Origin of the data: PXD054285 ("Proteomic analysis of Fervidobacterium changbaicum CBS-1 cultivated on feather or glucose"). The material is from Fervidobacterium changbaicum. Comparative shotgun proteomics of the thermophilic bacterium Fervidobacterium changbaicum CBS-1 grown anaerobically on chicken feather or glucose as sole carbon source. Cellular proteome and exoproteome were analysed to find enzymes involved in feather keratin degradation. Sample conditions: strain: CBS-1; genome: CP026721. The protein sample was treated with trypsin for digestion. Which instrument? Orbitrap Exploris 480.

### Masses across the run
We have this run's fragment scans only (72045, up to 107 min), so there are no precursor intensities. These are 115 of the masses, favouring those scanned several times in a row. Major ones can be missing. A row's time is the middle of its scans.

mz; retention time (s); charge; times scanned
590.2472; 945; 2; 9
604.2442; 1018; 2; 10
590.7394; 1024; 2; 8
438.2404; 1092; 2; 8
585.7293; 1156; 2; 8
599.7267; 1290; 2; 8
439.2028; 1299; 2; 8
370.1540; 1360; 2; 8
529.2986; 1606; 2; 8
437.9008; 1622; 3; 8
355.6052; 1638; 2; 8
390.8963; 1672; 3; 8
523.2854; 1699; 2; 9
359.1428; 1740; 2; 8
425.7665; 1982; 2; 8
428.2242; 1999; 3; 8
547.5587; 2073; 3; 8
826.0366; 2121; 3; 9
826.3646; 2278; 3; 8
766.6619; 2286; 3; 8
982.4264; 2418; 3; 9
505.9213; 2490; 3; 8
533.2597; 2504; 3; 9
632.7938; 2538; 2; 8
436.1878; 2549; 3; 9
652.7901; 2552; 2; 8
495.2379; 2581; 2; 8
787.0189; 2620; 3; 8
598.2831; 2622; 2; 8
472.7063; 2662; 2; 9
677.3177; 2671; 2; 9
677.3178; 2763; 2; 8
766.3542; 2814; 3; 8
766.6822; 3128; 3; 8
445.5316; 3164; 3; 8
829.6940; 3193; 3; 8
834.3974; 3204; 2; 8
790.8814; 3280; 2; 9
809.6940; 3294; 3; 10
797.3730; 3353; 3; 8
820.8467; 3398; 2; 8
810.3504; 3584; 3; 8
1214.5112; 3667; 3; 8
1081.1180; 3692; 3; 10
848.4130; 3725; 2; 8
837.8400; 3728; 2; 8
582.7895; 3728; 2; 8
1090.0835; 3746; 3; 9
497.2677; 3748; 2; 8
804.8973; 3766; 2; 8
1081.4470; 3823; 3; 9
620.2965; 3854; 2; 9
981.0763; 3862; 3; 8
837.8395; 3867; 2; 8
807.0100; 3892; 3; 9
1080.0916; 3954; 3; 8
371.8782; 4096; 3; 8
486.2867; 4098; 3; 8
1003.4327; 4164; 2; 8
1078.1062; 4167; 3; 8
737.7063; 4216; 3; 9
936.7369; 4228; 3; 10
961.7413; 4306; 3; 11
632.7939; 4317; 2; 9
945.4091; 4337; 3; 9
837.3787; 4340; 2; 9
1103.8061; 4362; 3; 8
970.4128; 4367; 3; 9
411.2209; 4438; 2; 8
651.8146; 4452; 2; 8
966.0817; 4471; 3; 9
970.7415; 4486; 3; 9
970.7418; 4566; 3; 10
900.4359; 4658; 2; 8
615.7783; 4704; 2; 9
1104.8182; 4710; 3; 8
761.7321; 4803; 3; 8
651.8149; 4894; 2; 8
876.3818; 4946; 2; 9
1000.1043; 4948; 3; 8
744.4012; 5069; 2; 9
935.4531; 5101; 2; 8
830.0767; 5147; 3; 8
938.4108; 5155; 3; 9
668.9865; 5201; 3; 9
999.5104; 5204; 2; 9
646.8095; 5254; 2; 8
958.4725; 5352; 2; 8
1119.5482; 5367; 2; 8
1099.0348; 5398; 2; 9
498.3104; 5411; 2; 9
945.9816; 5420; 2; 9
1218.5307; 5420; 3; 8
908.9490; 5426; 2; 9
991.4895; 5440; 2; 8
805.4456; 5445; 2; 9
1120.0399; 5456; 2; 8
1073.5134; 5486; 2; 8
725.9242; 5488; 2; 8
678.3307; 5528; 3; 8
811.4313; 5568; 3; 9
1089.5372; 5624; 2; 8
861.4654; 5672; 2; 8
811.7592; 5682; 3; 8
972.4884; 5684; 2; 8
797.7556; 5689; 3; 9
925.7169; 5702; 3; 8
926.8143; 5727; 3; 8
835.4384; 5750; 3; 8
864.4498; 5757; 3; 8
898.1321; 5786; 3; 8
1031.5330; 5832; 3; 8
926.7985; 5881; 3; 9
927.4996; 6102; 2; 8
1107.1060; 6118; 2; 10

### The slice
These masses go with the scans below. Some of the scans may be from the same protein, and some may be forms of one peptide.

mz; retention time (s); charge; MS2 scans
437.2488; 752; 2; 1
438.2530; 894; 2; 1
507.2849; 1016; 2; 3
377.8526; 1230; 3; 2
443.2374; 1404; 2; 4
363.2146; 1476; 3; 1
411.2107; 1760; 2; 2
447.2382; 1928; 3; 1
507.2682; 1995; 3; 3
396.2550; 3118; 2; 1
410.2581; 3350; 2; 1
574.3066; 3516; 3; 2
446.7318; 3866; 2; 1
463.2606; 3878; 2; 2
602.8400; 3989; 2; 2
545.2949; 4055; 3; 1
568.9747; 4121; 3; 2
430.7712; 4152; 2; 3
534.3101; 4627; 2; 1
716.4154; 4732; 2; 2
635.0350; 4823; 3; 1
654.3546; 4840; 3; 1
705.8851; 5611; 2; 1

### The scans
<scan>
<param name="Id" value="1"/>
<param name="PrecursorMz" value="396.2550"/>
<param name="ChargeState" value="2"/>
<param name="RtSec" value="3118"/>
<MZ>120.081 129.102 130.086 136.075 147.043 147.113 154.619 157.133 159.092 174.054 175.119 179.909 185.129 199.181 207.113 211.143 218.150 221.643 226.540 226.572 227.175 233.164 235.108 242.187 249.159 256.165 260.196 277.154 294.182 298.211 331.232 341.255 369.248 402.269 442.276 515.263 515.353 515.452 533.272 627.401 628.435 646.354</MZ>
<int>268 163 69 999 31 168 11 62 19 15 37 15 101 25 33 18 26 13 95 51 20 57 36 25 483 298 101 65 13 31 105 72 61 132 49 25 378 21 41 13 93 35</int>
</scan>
Candidates: {"YIIAAIK": "99%"}
Assigned peaks:
147.113 y1
260.196 y2
331.232 y3
402.269 y4
515.353 y5
628.435 y6
277.154 b2
129.102 y1-H2O
130.086 y1-NH3
242.187 y2-H2O
249.159 a2
157.133 int IA-CO
185.129 int IA
199.181 int II-CO
227.175 int II
256.165 int IAA
298.211 int IIA
369.248 int IIAA
136.075 imm. Y

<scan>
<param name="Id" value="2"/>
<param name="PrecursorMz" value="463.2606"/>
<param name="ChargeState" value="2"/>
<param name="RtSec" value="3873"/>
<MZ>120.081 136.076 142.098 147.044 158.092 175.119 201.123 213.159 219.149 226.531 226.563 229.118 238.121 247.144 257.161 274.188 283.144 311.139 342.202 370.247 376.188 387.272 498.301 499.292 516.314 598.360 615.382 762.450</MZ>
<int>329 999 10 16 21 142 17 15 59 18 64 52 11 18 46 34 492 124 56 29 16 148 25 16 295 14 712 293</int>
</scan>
Candidates: {"YFVELVR": "99%"}
Assigned peaks:
175.119 y1
274.188 y2
387.272 y3
516.314 y4
615.382 y5
762.450 y6
311.139 b2
158.092 y1-NH3
257.161 y2-NH3
370.247 y3-NH3
498.301 y4-H2O
499.292 y4-NH3
598.360 y5-NH3
283.144 a2
201.123 int VE-CO
213.159 int LV
219.149 int FV-CO
229.118 int VE
247.144 int FV
342.202 int VEL
376.188 int FVE
120.081 imm. F
136.076 imm. Y

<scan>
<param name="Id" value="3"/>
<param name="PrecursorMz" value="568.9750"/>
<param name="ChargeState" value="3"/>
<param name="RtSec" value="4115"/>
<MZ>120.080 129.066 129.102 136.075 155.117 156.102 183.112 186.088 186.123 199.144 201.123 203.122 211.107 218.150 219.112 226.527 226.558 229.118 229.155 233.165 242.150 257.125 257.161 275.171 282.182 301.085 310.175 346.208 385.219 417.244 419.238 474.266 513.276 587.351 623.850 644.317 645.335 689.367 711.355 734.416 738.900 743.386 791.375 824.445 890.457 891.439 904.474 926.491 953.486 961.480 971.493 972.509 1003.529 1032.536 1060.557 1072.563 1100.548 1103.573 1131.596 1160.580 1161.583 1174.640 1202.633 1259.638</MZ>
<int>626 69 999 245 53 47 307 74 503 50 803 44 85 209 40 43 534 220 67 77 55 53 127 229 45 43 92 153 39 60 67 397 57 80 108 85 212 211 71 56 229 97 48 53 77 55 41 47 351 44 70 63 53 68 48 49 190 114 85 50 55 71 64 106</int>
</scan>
Candidates: {"EVVMNRLEFLGAAGKA": "99%"}
Assigned peaks:
218.150 y2
275.171 y3
346.208 y4
417.244 y5
474.266 y6
587.351 y7
734.416 y8
623.850 y12²⁺
689.367 y13²⁺
738.900 y14²⁺
229.118 b2
971.493 b8
257.161 y3-H2O
211.107 b2-H2O
310.175 b3-H2O
711.355 b6-H2O
824.445 b7-H2O
953.486 b8-H2O
1100.548 b9-H2O
201.123 a2
129.066 int GA
186.123 int GK
199.144 int VV
242.150 int LGA
257.125 int GAAG
513.276 int NRLE
120.080 imm. F

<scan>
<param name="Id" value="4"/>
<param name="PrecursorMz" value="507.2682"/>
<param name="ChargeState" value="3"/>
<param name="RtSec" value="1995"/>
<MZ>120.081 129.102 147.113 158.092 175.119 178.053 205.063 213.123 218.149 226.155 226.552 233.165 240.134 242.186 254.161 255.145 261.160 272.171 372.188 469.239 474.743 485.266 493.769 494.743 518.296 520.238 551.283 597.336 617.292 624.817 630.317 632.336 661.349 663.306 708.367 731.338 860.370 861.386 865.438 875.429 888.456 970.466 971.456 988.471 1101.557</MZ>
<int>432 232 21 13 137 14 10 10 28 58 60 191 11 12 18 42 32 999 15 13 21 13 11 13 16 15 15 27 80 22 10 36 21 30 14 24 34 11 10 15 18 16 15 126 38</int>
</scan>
Candidates: {"FLKENPKEFDPR": "99%"}
Assigned peaks:
175.119 y1
272.171 y2
663.306 y5
888.456 y7
630.317 y10²⁺
261.160 b2
518.296 b4
632.336 b5
493.769 b8²⁺
624.817 b10²⁺
158.092 y1-NH3
254.161 y2-H2O
255.145 y2-NH3
233.165 a2
226.155 int PK
242.186 int LK
372.188 int KEN
469.239 int KENP
520.238 int KEFD
617.292 int PKEFD
120.081 imm. F

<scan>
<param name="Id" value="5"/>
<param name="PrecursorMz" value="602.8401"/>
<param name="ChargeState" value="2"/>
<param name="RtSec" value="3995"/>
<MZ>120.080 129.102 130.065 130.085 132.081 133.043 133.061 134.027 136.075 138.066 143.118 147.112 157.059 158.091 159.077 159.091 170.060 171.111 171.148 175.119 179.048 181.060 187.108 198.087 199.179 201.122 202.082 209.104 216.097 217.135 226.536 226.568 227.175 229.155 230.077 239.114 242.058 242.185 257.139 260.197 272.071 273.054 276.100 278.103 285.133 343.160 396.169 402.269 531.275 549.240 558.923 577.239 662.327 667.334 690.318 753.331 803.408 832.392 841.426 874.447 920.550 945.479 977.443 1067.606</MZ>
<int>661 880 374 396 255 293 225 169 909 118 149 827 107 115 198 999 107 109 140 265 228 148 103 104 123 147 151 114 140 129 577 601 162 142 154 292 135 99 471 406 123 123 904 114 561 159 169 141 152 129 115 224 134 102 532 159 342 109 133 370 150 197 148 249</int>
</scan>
Relative to scan 1, the neutral mass is about 413.17 Da heavier. Recurring here: scan 1's y1, y2 and y4. Moved by the same mass: that scan's b2 to 690.318 (b5 here).
Candidates: {"HFEYIIAAIK": "99%"}
Assigned peaks:
147.112 y1
260.197 y2
402.269 y4
920.550 y8
1067.606 y9
285.133 b2
577.239 b4
690.318 b5
803.408 b6
874.447 b7
945.479 b8
129.102 y1-H2O
130.085 y1-NH3
242.185 y2-H2O
396.169 b3-H2O
257.139 a2
549.240 a4
662.327 a5
120.080 imm. F
136.075 imm. Y

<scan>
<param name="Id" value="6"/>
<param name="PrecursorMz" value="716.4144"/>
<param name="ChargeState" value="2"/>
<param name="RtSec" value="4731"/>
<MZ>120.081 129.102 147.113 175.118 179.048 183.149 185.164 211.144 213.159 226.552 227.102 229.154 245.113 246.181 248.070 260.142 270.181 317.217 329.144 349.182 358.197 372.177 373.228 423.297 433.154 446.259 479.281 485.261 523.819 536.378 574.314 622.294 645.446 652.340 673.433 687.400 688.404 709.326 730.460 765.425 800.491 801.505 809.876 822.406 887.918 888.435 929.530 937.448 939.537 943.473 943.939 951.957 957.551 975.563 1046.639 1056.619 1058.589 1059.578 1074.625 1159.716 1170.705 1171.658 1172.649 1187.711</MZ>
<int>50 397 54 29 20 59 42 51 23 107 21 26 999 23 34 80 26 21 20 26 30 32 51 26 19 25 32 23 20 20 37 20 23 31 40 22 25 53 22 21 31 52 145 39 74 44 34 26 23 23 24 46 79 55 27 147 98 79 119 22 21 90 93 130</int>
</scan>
Candidates: {"IPLVLHGASSVLPE": "99%"}
Assigned peaks:
245.113 y2
358.197 y3
211.144 b2
423.297 b4
536.378 b5
673.433 b6
730.460 b7
801.505 b8
975.563 b10
1074.625 b11
1187.711 b12
227.102 y2-H2O
957.551 b10-H2O
479.281 b10-H2O²⁺
1056.619 b11-H2O
183.149 a2
645.446 a6
1046.639 a11
1159.716 a12
185.164 int LV-CO
213.159 int LV

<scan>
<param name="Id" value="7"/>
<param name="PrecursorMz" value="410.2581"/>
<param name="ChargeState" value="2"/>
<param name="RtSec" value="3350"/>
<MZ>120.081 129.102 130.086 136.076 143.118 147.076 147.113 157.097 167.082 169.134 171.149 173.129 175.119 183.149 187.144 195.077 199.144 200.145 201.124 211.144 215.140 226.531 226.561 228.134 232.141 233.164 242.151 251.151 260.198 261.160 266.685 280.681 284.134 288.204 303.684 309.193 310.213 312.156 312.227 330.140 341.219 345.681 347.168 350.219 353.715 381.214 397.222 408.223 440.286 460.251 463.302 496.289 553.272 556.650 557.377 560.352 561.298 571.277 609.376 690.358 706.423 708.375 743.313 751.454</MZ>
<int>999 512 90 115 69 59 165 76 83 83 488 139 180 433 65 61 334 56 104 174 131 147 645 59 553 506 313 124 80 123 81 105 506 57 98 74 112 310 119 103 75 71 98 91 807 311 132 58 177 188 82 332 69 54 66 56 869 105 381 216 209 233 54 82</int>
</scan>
Candidates: {"IPLVLHGA": "99%"}
Assigned peaks:
147.076 y2
284.134 y3
397.222 y4
496.289 y5
609.376 y6
706.423 y7
353.715 y7²⁺
211.144 b2
183.149 a2
310.213 int PLV
350.219 int VLH
463.302 int LVLH
560.352 int PLVLH

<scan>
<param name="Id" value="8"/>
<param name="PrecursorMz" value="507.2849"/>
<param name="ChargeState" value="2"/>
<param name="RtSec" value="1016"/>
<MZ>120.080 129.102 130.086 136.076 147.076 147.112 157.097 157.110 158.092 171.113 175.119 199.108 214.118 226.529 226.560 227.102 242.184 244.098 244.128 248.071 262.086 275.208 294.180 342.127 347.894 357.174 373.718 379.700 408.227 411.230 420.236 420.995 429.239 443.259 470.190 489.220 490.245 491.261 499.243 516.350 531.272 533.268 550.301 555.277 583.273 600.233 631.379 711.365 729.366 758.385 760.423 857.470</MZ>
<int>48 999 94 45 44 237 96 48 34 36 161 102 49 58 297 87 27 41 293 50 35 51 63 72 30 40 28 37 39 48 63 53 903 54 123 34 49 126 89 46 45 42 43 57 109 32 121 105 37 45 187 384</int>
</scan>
Candidates: {"GVPEDQLKK": "99%"}
Assigned peaks:
147.112 y1
275.208 y2
516.350 y4
631.379 y5
760.423 y6
857.470 y7
429.239 y7²⁺
157.097 b2
130.086 y1-NH3
420.236 y7-H2O²⁺
129.102 a2
199.108 int PE-CO
227.102 int PE
242.184 int LK
342.127 int PED
357.174 int DQL
470.190 int PEDQ
583.273 int PEDQL
711.365 int PEDQLK

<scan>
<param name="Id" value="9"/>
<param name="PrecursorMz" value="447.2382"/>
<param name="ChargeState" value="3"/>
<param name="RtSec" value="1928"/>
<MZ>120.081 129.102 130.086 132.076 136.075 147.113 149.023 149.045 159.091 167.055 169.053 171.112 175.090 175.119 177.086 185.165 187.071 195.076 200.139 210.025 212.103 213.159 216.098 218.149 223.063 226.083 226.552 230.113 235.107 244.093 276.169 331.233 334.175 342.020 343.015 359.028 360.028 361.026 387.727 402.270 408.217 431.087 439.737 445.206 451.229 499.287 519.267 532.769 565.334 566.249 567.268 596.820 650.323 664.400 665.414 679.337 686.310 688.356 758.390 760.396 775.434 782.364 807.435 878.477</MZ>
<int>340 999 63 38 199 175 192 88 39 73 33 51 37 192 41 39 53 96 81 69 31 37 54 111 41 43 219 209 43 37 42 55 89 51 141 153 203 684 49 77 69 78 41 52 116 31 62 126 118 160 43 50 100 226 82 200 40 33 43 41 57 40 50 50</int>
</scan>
Candidates: {"FKGEAKLDFER": "99%"}
Assigned peaks:
175.119 y1
451.229 y3
566.249 y4
679.337 y5
807.435 y6
878.477 y7
439.737 y7²⁺
532.769 y9²⁺
596.820 y10²⁺
276.169 b2
387.727 b7²⁺
445.206 b4-NH3
120.081 imm. F

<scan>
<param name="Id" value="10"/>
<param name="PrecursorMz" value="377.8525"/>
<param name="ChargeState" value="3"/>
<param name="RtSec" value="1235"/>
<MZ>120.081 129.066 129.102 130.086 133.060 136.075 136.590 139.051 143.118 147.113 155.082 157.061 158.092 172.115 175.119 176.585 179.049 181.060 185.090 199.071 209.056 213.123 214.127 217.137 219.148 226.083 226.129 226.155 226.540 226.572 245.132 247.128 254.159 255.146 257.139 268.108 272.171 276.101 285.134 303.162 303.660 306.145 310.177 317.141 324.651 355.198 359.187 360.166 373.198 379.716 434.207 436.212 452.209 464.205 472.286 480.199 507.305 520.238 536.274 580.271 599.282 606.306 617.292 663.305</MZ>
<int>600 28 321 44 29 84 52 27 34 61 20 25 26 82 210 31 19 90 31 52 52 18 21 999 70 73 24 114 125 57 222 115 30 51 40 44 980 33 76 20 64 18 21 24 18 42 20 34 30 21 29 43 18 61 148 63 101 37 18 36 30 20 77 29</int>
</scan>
Candidates: not identified

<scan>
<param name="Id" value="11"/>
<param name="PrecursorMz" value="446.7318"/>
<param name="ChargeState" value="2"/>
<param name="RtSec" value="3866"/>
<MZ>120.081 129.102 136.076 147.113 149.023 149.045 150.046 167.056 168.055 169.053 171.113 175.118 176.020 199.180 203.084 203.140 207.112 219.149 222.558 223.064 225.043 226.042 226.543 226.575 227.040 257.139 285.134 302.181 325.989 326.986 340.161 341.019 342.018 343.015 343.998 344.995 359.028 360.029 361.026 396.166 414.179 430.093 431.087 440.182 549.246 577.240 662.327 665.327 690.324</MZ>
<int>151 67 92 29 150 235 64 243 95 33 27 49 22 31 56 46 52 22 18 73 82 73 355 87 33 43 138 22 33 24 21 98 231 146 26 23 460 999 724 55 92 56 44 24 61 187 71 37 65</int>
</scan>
Candidates: none found

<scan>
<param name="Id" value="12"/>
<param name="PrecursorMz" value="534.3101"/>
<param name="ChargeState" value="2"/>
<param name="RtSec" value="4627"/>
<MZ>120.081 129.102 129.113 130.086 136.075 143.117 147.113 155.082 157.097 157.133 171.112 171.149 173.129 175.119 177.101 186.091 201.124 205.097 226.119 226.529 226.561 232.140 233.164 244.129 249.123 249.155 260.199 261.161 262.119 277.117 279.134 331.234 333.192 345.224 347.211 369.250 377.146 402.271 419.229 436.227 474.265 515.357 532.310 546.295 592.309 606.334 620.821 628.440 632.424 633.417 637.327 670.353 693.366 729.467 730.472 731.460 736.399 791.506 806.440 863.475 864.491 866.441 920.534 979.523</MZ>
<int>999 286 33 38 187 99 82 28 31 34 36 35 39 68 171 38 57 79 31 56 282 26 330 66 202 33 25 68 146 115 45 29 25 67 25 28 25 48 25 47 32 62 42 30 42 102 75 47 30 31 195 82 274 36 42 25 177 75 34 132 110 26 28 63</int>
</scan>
Against scan 5, the neutral mass is about 137.06 Da lighter. Recurring here: scan 5's y1, y2, y4 and y8.
Candidates: {"FEYIIAAIK": "99%"}
Assigned peaks:
147.113 y1
260.199 y2
331.234 y3
402.271 y4
515.357 y5
628.440 y6
791.506 y7
920.534 y8
277.117 b2
129.102 y1-H2O
130.086 y1-NH3
249.123 a2
369.250 int IIAA
120.081 imm. F
136.075 imm. Y

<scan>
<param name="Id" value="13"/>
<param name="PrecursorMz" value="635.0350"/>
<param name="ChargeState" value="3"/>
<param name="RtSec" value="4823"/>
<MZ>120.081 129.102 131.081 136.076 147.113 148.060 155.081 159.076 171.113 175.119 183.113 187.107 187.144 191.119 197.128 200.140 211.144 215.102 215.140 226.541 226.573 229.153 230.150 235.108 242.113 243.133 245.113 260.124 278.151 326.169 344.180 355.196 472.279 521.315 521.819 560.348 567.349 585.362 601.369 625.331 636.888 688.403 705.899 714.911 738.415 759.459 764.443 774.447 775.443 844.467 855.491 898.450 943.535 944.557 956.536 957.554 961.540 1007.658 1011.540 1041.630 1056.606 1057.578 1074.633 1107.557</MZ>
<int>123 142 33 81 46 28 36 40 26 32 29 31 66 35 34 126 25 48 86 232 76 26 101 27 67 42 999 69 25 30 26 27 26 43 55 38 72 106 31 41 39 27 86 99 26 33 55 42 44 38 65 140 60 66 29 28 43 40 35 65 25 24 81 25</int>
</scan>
Candidates: {"ELTKIPLVLHGASSVLPE": "99%"}
Assigned peaks:
148.060 y1
245.113 y2
243.133 b2
344.180 b3
472.279 b4
585.362 b5
1007.658 b9
601.369 b11²⁺
636.888 b12²⁺
326.169 b3-H2O
567.349 b5-H2O
714.911 b14-H2O²⁺
764.443 b15-H2O²⁺
215.140 a2

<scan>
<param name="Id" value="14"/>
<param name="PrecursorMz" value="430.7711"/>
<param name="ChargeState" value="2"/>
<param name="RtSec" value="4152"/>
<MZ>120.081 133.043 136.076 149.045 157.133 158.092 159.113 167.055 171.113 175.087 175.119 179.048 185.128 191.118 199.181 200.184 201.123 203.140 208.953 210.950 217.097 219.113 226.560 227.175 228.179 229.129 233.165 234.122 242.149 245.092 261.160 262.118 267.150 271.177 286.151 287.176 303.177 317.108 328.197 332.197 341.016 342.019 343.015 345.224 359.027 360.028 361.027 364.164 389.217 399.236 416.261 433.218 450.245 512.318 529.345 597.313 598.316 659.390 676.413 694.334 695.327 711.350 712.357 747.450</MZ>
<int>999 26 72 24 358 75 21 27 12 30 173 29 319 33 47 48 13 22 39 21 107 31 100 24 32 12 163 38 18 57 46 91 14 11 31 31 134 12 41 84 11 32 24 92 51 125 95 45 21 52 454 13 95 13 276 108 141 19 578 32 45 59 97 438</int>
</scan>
Candidates: {"IAFIAGLR": "99%"}
Assigned peaks:
175.119 y1
345.224 y3
416.261 y4
529.345 y5
676.413 y6
747.450 y7
185.128 b2
332.197 b3
158.092 y1-NH3
271.177 y2-NH3
328.197 y3-NH3
399.236 y4-NH3
512.318 y5-NH3
659.390 y6-NH3
157.133 a2
171.113 int GL
191.118 int AF-CO
219.113 int AF
233.165 int FI-CO
242.149 int IAG
261.160 int FI
389.217 int FIAG
120.081 imm. F

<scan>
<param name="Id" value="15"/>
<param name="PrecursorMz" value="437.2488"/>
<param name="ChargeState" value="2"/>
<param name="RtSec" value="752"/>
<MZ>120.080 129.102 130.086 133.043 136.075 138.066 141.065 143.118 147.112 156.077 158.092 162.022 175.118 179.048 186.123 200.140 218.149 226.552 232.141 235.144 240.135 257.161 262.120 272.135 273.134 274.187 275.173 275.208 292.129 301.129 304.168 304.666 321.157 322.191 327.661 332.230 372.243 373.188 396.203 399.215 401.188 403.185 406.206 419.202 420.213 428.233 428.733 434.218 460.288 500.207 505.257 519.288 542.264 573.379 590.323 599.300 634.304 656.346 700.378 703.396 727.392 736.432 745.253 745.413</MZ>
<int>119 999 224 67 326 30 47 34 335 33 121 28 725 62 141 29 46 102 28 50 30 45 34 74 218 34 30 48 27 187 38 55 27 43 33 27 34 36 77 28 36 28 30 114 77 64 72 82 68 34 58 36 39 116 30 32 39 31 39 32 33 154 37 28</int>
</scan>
Candidates: {"HYLGAGKK": "99%"}
Assigned peaks:
147.112 y1
275.208 y2
332.230 y3
460.288 y5
573.379 y6
736.432 y7
301.129 b2
542.264 b5
599.300 b6
727.392 b7
129.102 y1-H2O
130.086 y1-NH3
396.203 b3-H2O
273.134 a2
428.733 p-NH3²⁺
257.161 int AGK
136.075 imm. Y

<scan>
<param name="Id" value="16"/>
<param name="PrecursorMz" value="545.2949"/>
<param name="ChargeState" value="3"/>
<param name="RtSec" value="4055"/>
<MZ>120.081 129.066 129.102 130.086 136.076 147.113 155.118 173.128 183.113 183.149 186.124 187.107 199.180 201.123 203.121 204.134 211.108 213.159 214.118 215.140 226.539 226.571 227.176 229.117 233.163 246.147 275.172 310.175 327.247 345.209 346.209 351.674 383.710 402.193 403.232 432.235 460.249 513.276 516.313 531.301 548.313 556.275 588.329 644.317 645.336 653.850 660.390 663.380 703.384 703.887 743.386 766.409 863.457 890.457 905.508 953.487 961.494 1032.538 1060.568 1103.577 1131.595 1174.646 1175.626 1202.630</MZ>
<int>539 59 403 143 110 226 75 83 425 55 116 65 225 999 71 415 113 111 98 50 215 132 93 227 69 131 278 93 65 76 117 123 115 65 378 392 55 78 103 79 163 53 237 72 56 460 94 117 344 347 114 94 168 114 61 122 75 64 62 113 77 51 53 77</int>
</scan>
Compared with scan 3, this peptide measures about 71.04 Da lighter. The peaks in common include scan 3's b2. Moved by the same mass: scan 3's y2 to 147.113 (y1 here), y3 to 204.134 (y2 here), y4 to 275.172 (y3 here), y5 to 346.209 (y4 here), y6 to 403.232 (y5 here).
Candidates: {"EVVMNRLEFLGAAGK": "99%"}
Assigned peaks:
147.113 y1
204.134 y2
275.172 y3
346.209 y4
403.232 y5
516.313 y6
663.380 y7
905.508 y9
588.329 y11²⁺
653.850 y12²⁺
703.384 y13²⁺
229.117 b2
129.102 y1-H2O
130.086 y1-NH3
186.124 y2-H2O
187.107 y2-NH3
645.336 y12-NH3²⁺
211.108 b2-H2O
310.175 b3-H2O
953.487 b8-H2O
201.123 a2
129.066 int GA
402.193 int MNR
513.276 int NRLE
120.081 imm. F
703.887 y13²⁺+i

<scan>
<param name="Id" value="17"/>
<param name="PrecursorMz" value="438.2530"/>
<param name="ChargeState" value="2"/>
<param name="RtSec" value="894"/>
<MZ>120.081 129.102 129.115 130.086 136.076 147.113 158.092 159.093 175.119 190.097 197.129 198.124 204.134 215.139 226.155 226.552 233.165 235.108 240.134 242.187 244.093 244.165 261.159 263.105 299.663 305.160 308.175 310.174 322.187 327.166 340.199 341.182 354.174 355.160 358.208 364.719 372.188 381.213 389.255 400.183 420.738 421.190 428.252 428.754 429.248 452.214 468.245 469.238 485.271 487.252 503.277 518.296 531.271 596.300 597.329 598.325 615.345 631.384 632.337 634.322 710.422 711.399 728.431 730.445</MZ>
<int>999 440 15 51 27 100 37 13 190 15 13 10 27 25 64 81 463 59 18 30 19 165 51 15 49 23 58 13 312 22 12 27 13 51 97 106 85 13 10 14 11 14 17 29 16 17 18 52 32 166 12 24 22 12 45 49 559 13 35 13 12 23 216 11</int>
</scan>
Compared with scan 4, the neutral mass is about 644.29 Da lighter. The peaks in common include scan 4's b2, b4 and b5. Shifted by that mass, divided by the ion's charge: scan 4's y7 to 244.165 (y2 here), y10²⁺ to 308.175 (y5²⁺ here).
Candidates: {"FLKENPK": "99%"}
Assigned peaks:
147.113 y1
244.165 y2
358.208 y3
487.252 y4
615.345 y5
308.175 y5²⁺
728.431 y6
364.719 y6²⁺
261.159 b2
389.255 b3
518.296 b4
632.337 b5
129.102 y1-H2O
130.086 y1-NH3
226.155 y2-H2O
340.199 y3-H2O
341.182 y3-NH3
469.238 y4-H2O
597.329 y5-H2O
598.325 y5-NH3
299.663 y5-NH3²⁺
710.422 y6-H2O
711.399 y6-NH3
233.165 a2
429.248 p-H2O²⁺
242.187 int LK
244.093 int EN
354.174 int KEN-H2O
372.188 int KEN
485.271 int LKEN
120.081 imm. F

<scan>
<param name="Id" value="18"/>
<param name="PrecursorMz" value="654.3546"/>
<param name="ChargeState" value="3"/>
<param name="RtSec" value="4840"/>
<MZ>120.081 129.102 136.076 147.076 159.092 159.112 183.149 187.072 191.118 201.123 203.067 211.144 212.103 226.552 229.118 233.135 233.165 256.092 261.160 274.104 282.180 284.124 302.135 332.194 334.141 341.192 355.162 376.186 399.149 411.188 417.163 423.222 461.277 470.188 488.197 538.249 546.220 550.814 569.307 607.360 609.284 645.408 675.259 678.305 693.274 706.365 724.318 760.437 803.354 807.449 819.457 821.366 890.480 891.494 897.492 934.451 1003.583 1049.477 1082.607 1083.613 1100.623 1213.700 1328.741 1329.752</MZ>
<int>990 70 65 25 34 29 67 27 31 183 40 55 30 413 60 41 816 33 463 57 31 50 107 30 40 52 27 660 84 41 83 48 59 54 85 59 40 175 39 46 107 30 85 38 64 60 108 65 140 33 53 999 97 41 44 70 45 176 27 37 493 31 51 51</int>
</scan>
Candidates: {"LFADSVDIPIALHLDHGK": "99%"}
Assigned peaks:
341.192 y3
569.307 y5
706.365 y6
819.457 y7
890.480 y8
1003.583 y9
1100.623 y10
550.814 y10²⁺
1213.700 y11
607.360 y11²⁺
1328.741 y12
261.160 b2
332.194 b3
129.102 y1-H2O
1082.607 y10-H2O
1083.613 y10-NH3
233.165 a2
183.149 int IP-CO
187.072 int AD
201.123 int DI-CO
203.067 int DS
211.144 int IP
229.118 int DI
256.092 int ADS-H2O
274.104 int ADS
282.180 int PIA
284.124 int DSV-H2O
302.135 int DSV
334.141 int FAD
417.163 int DSVD
645.408 int PIALHL
120.081 imm. F
1329.752 y12+i

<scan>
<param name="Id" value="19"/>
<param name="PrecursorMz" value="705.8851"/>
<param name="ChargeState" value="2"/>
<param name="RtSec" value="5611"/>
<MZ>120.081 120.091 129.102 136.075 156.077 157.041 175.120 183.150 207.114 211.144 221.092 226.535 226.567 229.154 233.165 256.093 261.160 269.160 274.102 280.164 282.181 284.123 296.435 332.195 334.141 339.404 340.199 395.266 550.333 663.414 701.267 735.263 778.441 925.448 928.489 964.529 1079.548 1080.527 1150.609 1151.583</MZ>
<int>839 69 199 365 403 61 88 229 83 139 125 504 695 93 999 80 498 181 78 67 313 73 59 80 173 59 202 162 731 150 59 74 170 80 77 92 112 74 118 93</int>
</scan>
Against scan 18, this peptide measures about 550.29 Da lighter. Shared peaks include that scan's b2 and b3. Moved by the same mass: scan 18's y6 to 156.077 (y1 here), y8 to 340.199 (y3 here), y10 to 550.333 (y5 here), y11 to 663.414 (y6 here), y12 to 778.441 (y7 here).
Candidates: {"LFADSVDIPIALH": "99%"}
Assigned peaks:
156.077 y1
269.160 y2
340.199 y3
550.333 y5
663.414 y6
778.441 y7
964.529 y9
1150.609 y11
261.160 b2
332.195 b3
233.165 a2
183.150 int IP-CO
211.144 int IP
256.093 int ADS-H2O
274.102 int ADS
282.181 int PIA
334.141 int FAD
395.266 int IPIA
120.081 imm. F

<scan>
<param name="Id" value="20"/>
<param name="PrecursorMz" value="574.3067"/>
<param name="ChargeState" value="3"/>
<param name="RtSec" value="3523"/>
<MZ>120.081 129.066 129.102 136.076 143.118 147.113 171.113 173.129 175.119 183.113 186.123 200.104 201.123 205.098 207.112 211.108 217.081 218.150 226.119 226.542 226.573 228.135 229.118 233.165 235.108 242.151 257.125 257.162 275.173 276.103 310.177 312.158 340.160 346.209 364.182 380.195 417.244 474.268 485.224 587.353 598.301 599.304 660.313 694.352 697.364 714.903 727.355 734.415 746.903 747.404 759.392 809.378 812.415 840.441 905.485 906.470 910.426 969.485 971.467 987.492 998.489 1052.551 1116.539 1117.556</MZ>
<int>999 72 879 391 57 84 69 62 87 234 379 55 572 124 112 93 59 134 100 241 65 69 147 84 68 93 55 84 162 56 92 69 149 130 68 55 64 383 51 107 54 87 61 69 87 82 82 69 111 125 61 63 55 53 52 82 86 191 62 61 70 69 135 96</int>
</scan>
Against scan 3, this peptide measures about 16.00 Da heavier. Shared peaks include that scan's b2, y2, y3, y4, y5, y6, y7 and y8. Shifted by that mass, divided by the ion's charge: that scan's b8 to 987.492, y13²⁺ to 697.364, y14²⁺ to 746.903.
Candidates: {"EVVM[+15.9949]NRLEFLGAAGKA": "99%"}
Assigned peaks:
218.150 y2
275.173 y3
346.209 y4
417.244 y5
474.268 y6
587.353 y7
734.415 y8
697.364 y13²⁺
746.903 y14²⁺
229.118 b2
987.492 b8
257.162 y3-H2O
714.903 y14-CH4SO²⁺
211.108 b2-H2O
310.177 b3-H2O
727.355 b6-H2O
364.182 b6-H2O²⁺
840.441 b7-H2O
969.485 b8-H2O
1116.539 b9-H2O
1117.556 b9-NH3
201.123 a2
129.066 int GA
143.118 int LG-CO
171.113 int LG
186.123 int GK
200.104 int GAA
242.151 int LGA
257.125 int GAAG
120.081 imm. F
747.404 y14²⁺+i

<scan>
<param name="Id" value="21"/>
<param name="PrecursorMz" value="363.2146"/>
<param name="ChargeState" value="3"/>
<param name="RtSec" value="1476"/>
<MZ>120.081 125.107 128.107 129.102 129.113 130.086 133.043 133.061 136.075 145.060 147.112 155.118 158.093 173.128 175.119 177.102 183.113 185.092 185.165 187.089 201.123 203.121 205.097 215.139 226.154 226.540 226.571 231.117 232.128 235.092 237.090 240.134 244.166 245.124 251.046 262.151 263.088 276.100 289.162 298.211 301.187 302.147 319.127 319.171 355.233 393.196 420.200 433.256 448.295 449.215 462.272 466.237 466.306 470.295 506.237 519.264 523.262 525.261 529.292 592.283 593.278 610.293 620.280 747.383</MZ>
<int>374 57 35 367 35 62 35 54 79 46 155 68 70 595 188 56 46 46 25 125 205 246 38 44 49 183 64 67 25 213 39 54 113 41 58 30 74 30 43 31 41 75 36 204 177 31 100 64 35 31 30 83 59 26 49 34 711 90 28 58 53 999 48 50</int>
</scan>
Candidates: {"LVKEVVMNR": "90%"}
Assigned peaks:
175.119 y1
289.162 y2
420.200 y3
519.264 y4
747.383 y6
470.295 b4
158.093 y1-NH3
185.165 a2
129.113 imm. R

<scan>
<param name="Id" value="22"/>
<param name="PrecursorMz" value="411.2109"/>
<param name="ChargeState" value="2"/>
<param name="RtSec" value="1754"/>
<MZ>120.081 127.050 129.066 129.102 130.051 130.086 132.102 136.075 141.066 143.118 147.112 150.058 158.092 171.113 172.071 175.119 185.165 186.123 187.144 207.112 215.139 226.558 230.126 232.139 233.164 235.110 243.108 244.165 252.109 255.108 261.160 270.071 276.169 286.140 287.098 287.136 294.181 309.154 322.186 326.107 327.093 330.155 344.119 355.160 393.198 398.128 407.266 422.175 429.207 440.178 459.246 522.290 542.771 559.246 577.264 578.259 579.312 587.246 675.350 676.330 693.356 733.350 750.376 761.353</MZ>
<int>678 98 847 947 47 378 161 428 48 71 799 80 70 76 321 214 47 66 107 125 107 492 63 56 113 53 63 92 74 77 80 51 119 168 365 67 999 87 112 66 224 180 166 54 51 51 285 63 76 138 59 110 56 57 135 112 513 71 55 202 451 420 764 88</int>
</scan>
Candidates: {"AGNGDIFK": "99%"}
Assigned peaks:
147.112 y1
294.181 y2
407.266 y3
522.290 y4
579.312 y5
693.356 y6
750.376 y7
129.066 b2
243.108 b3
129.102 y1-H2O
130.086 y1-NH3
276.169 y2-H2O
675.350 y6-H2O
676.330 y6-NH3
733.350 y7-NH3
398.128 b5-NH3
172.071 int GN
233.164 int IF-CO
261.160 int IF
286.140 int GDI
287.098 int NGD
344.119 int GNGD
120.081 imm. F

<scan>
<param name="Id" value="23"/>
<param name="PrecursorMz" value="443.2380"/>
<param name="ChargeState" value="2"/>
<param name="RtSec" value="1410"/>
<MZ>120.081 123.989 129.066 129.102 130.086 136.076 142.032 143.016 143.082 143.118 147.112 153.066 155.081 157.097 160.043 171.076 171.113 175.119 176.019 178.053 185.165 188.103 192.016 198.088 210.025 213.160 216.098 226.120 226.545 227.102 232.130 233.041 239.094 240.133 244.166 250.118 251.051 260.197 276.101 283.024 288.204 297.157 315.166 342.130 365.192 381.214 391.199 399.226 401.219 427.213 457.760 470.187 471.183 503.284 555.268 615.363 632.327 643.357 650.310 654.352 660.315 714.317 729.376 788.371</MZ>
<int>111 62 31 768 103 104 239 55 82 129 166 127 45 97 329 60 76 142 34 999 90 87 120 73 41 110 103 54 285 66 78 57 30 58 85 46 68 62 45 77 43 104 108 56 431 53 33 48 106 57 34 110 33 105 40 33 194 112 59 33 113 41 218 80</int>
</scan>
Against scan 8, this peptide measures about 128.09 Da lighter. The peaks in common include that scan's b2 and y1. Shifted by that mass, divided by the ion's charge: that scan's y5 to 503.284 (y4 here), y6 to 632.327 (y5 here), y7 to 729.376 (y6 here), y7²⁺ to 365.192 (y6²⁺ here).
Candidates: {"GVPEDQLK": "98%"}
Assigned peaks:
147.112 y1
260.197 y2
503.284 y4
632.327 y5
729.376 y6
365.192 y6²⁺
157.097 b2
130.086 y1-NH3
129.102 a2
342.130 int PED
470.187 int PEDQ

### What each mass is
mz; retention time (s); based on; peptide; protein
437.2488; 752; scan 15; HYLGAGKK; fba
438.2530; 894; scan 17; FLKENPK; fba
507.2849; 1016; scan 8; GVPEDQLKK; fba
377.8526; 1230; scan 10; unknown; -
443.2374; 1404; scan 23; GVPEDQLK; fba
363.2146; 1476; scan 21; LVKEVVMNR; fba
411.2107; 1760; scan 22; AGNGDIFK; fba
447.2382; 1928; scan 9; FKGEAKLDFER; fba
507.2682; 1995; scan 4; FLKENPKEFDPR; fba
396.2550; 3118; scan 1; YIIAAIK; fba
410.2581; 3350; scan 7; IPLVLHGA; fba
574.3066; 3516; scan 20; EVVM[+15.9949]NRLEFLGAAGKA; fba
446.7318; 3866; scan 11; unknown; -
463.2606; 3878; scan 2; YFVELVR; fba
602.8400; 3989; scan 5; HFEYIIAAIK; fba
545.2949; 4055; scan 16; EVVMNRLEFLGAAGK; fba
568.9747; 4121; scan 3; EVVMNRLEFLGAAGKA; fba
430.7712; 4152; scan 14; IAFIAGLR; fba
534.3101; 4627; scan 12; FEYIIAAIK; fba
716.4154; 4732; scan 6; IPLVLHGASSVLPE; fba
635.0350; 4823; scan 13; ELTKIPLVLHGASSVLPE; fba
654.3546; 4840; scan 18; LFADSVDIPIALHLDHGK; fba
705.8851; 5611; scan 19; LFADSVDIPIALH; fba

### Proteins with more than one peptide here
- Scans 1, 2, 3, 4, 5, 6, 7, 8, 9, 12, 13, 14, 15, 16, 17, 18, 19, 20, 21, 22 and 23: 20 peptides of Fructose-1,6-bisphosphate aldolase, class II (fba, A0ABX5QPG2). These scans cover residues 56-63, 67-101, 189-199, 205-222, 239-247, 264-271 and 273-311 of its 311 residues.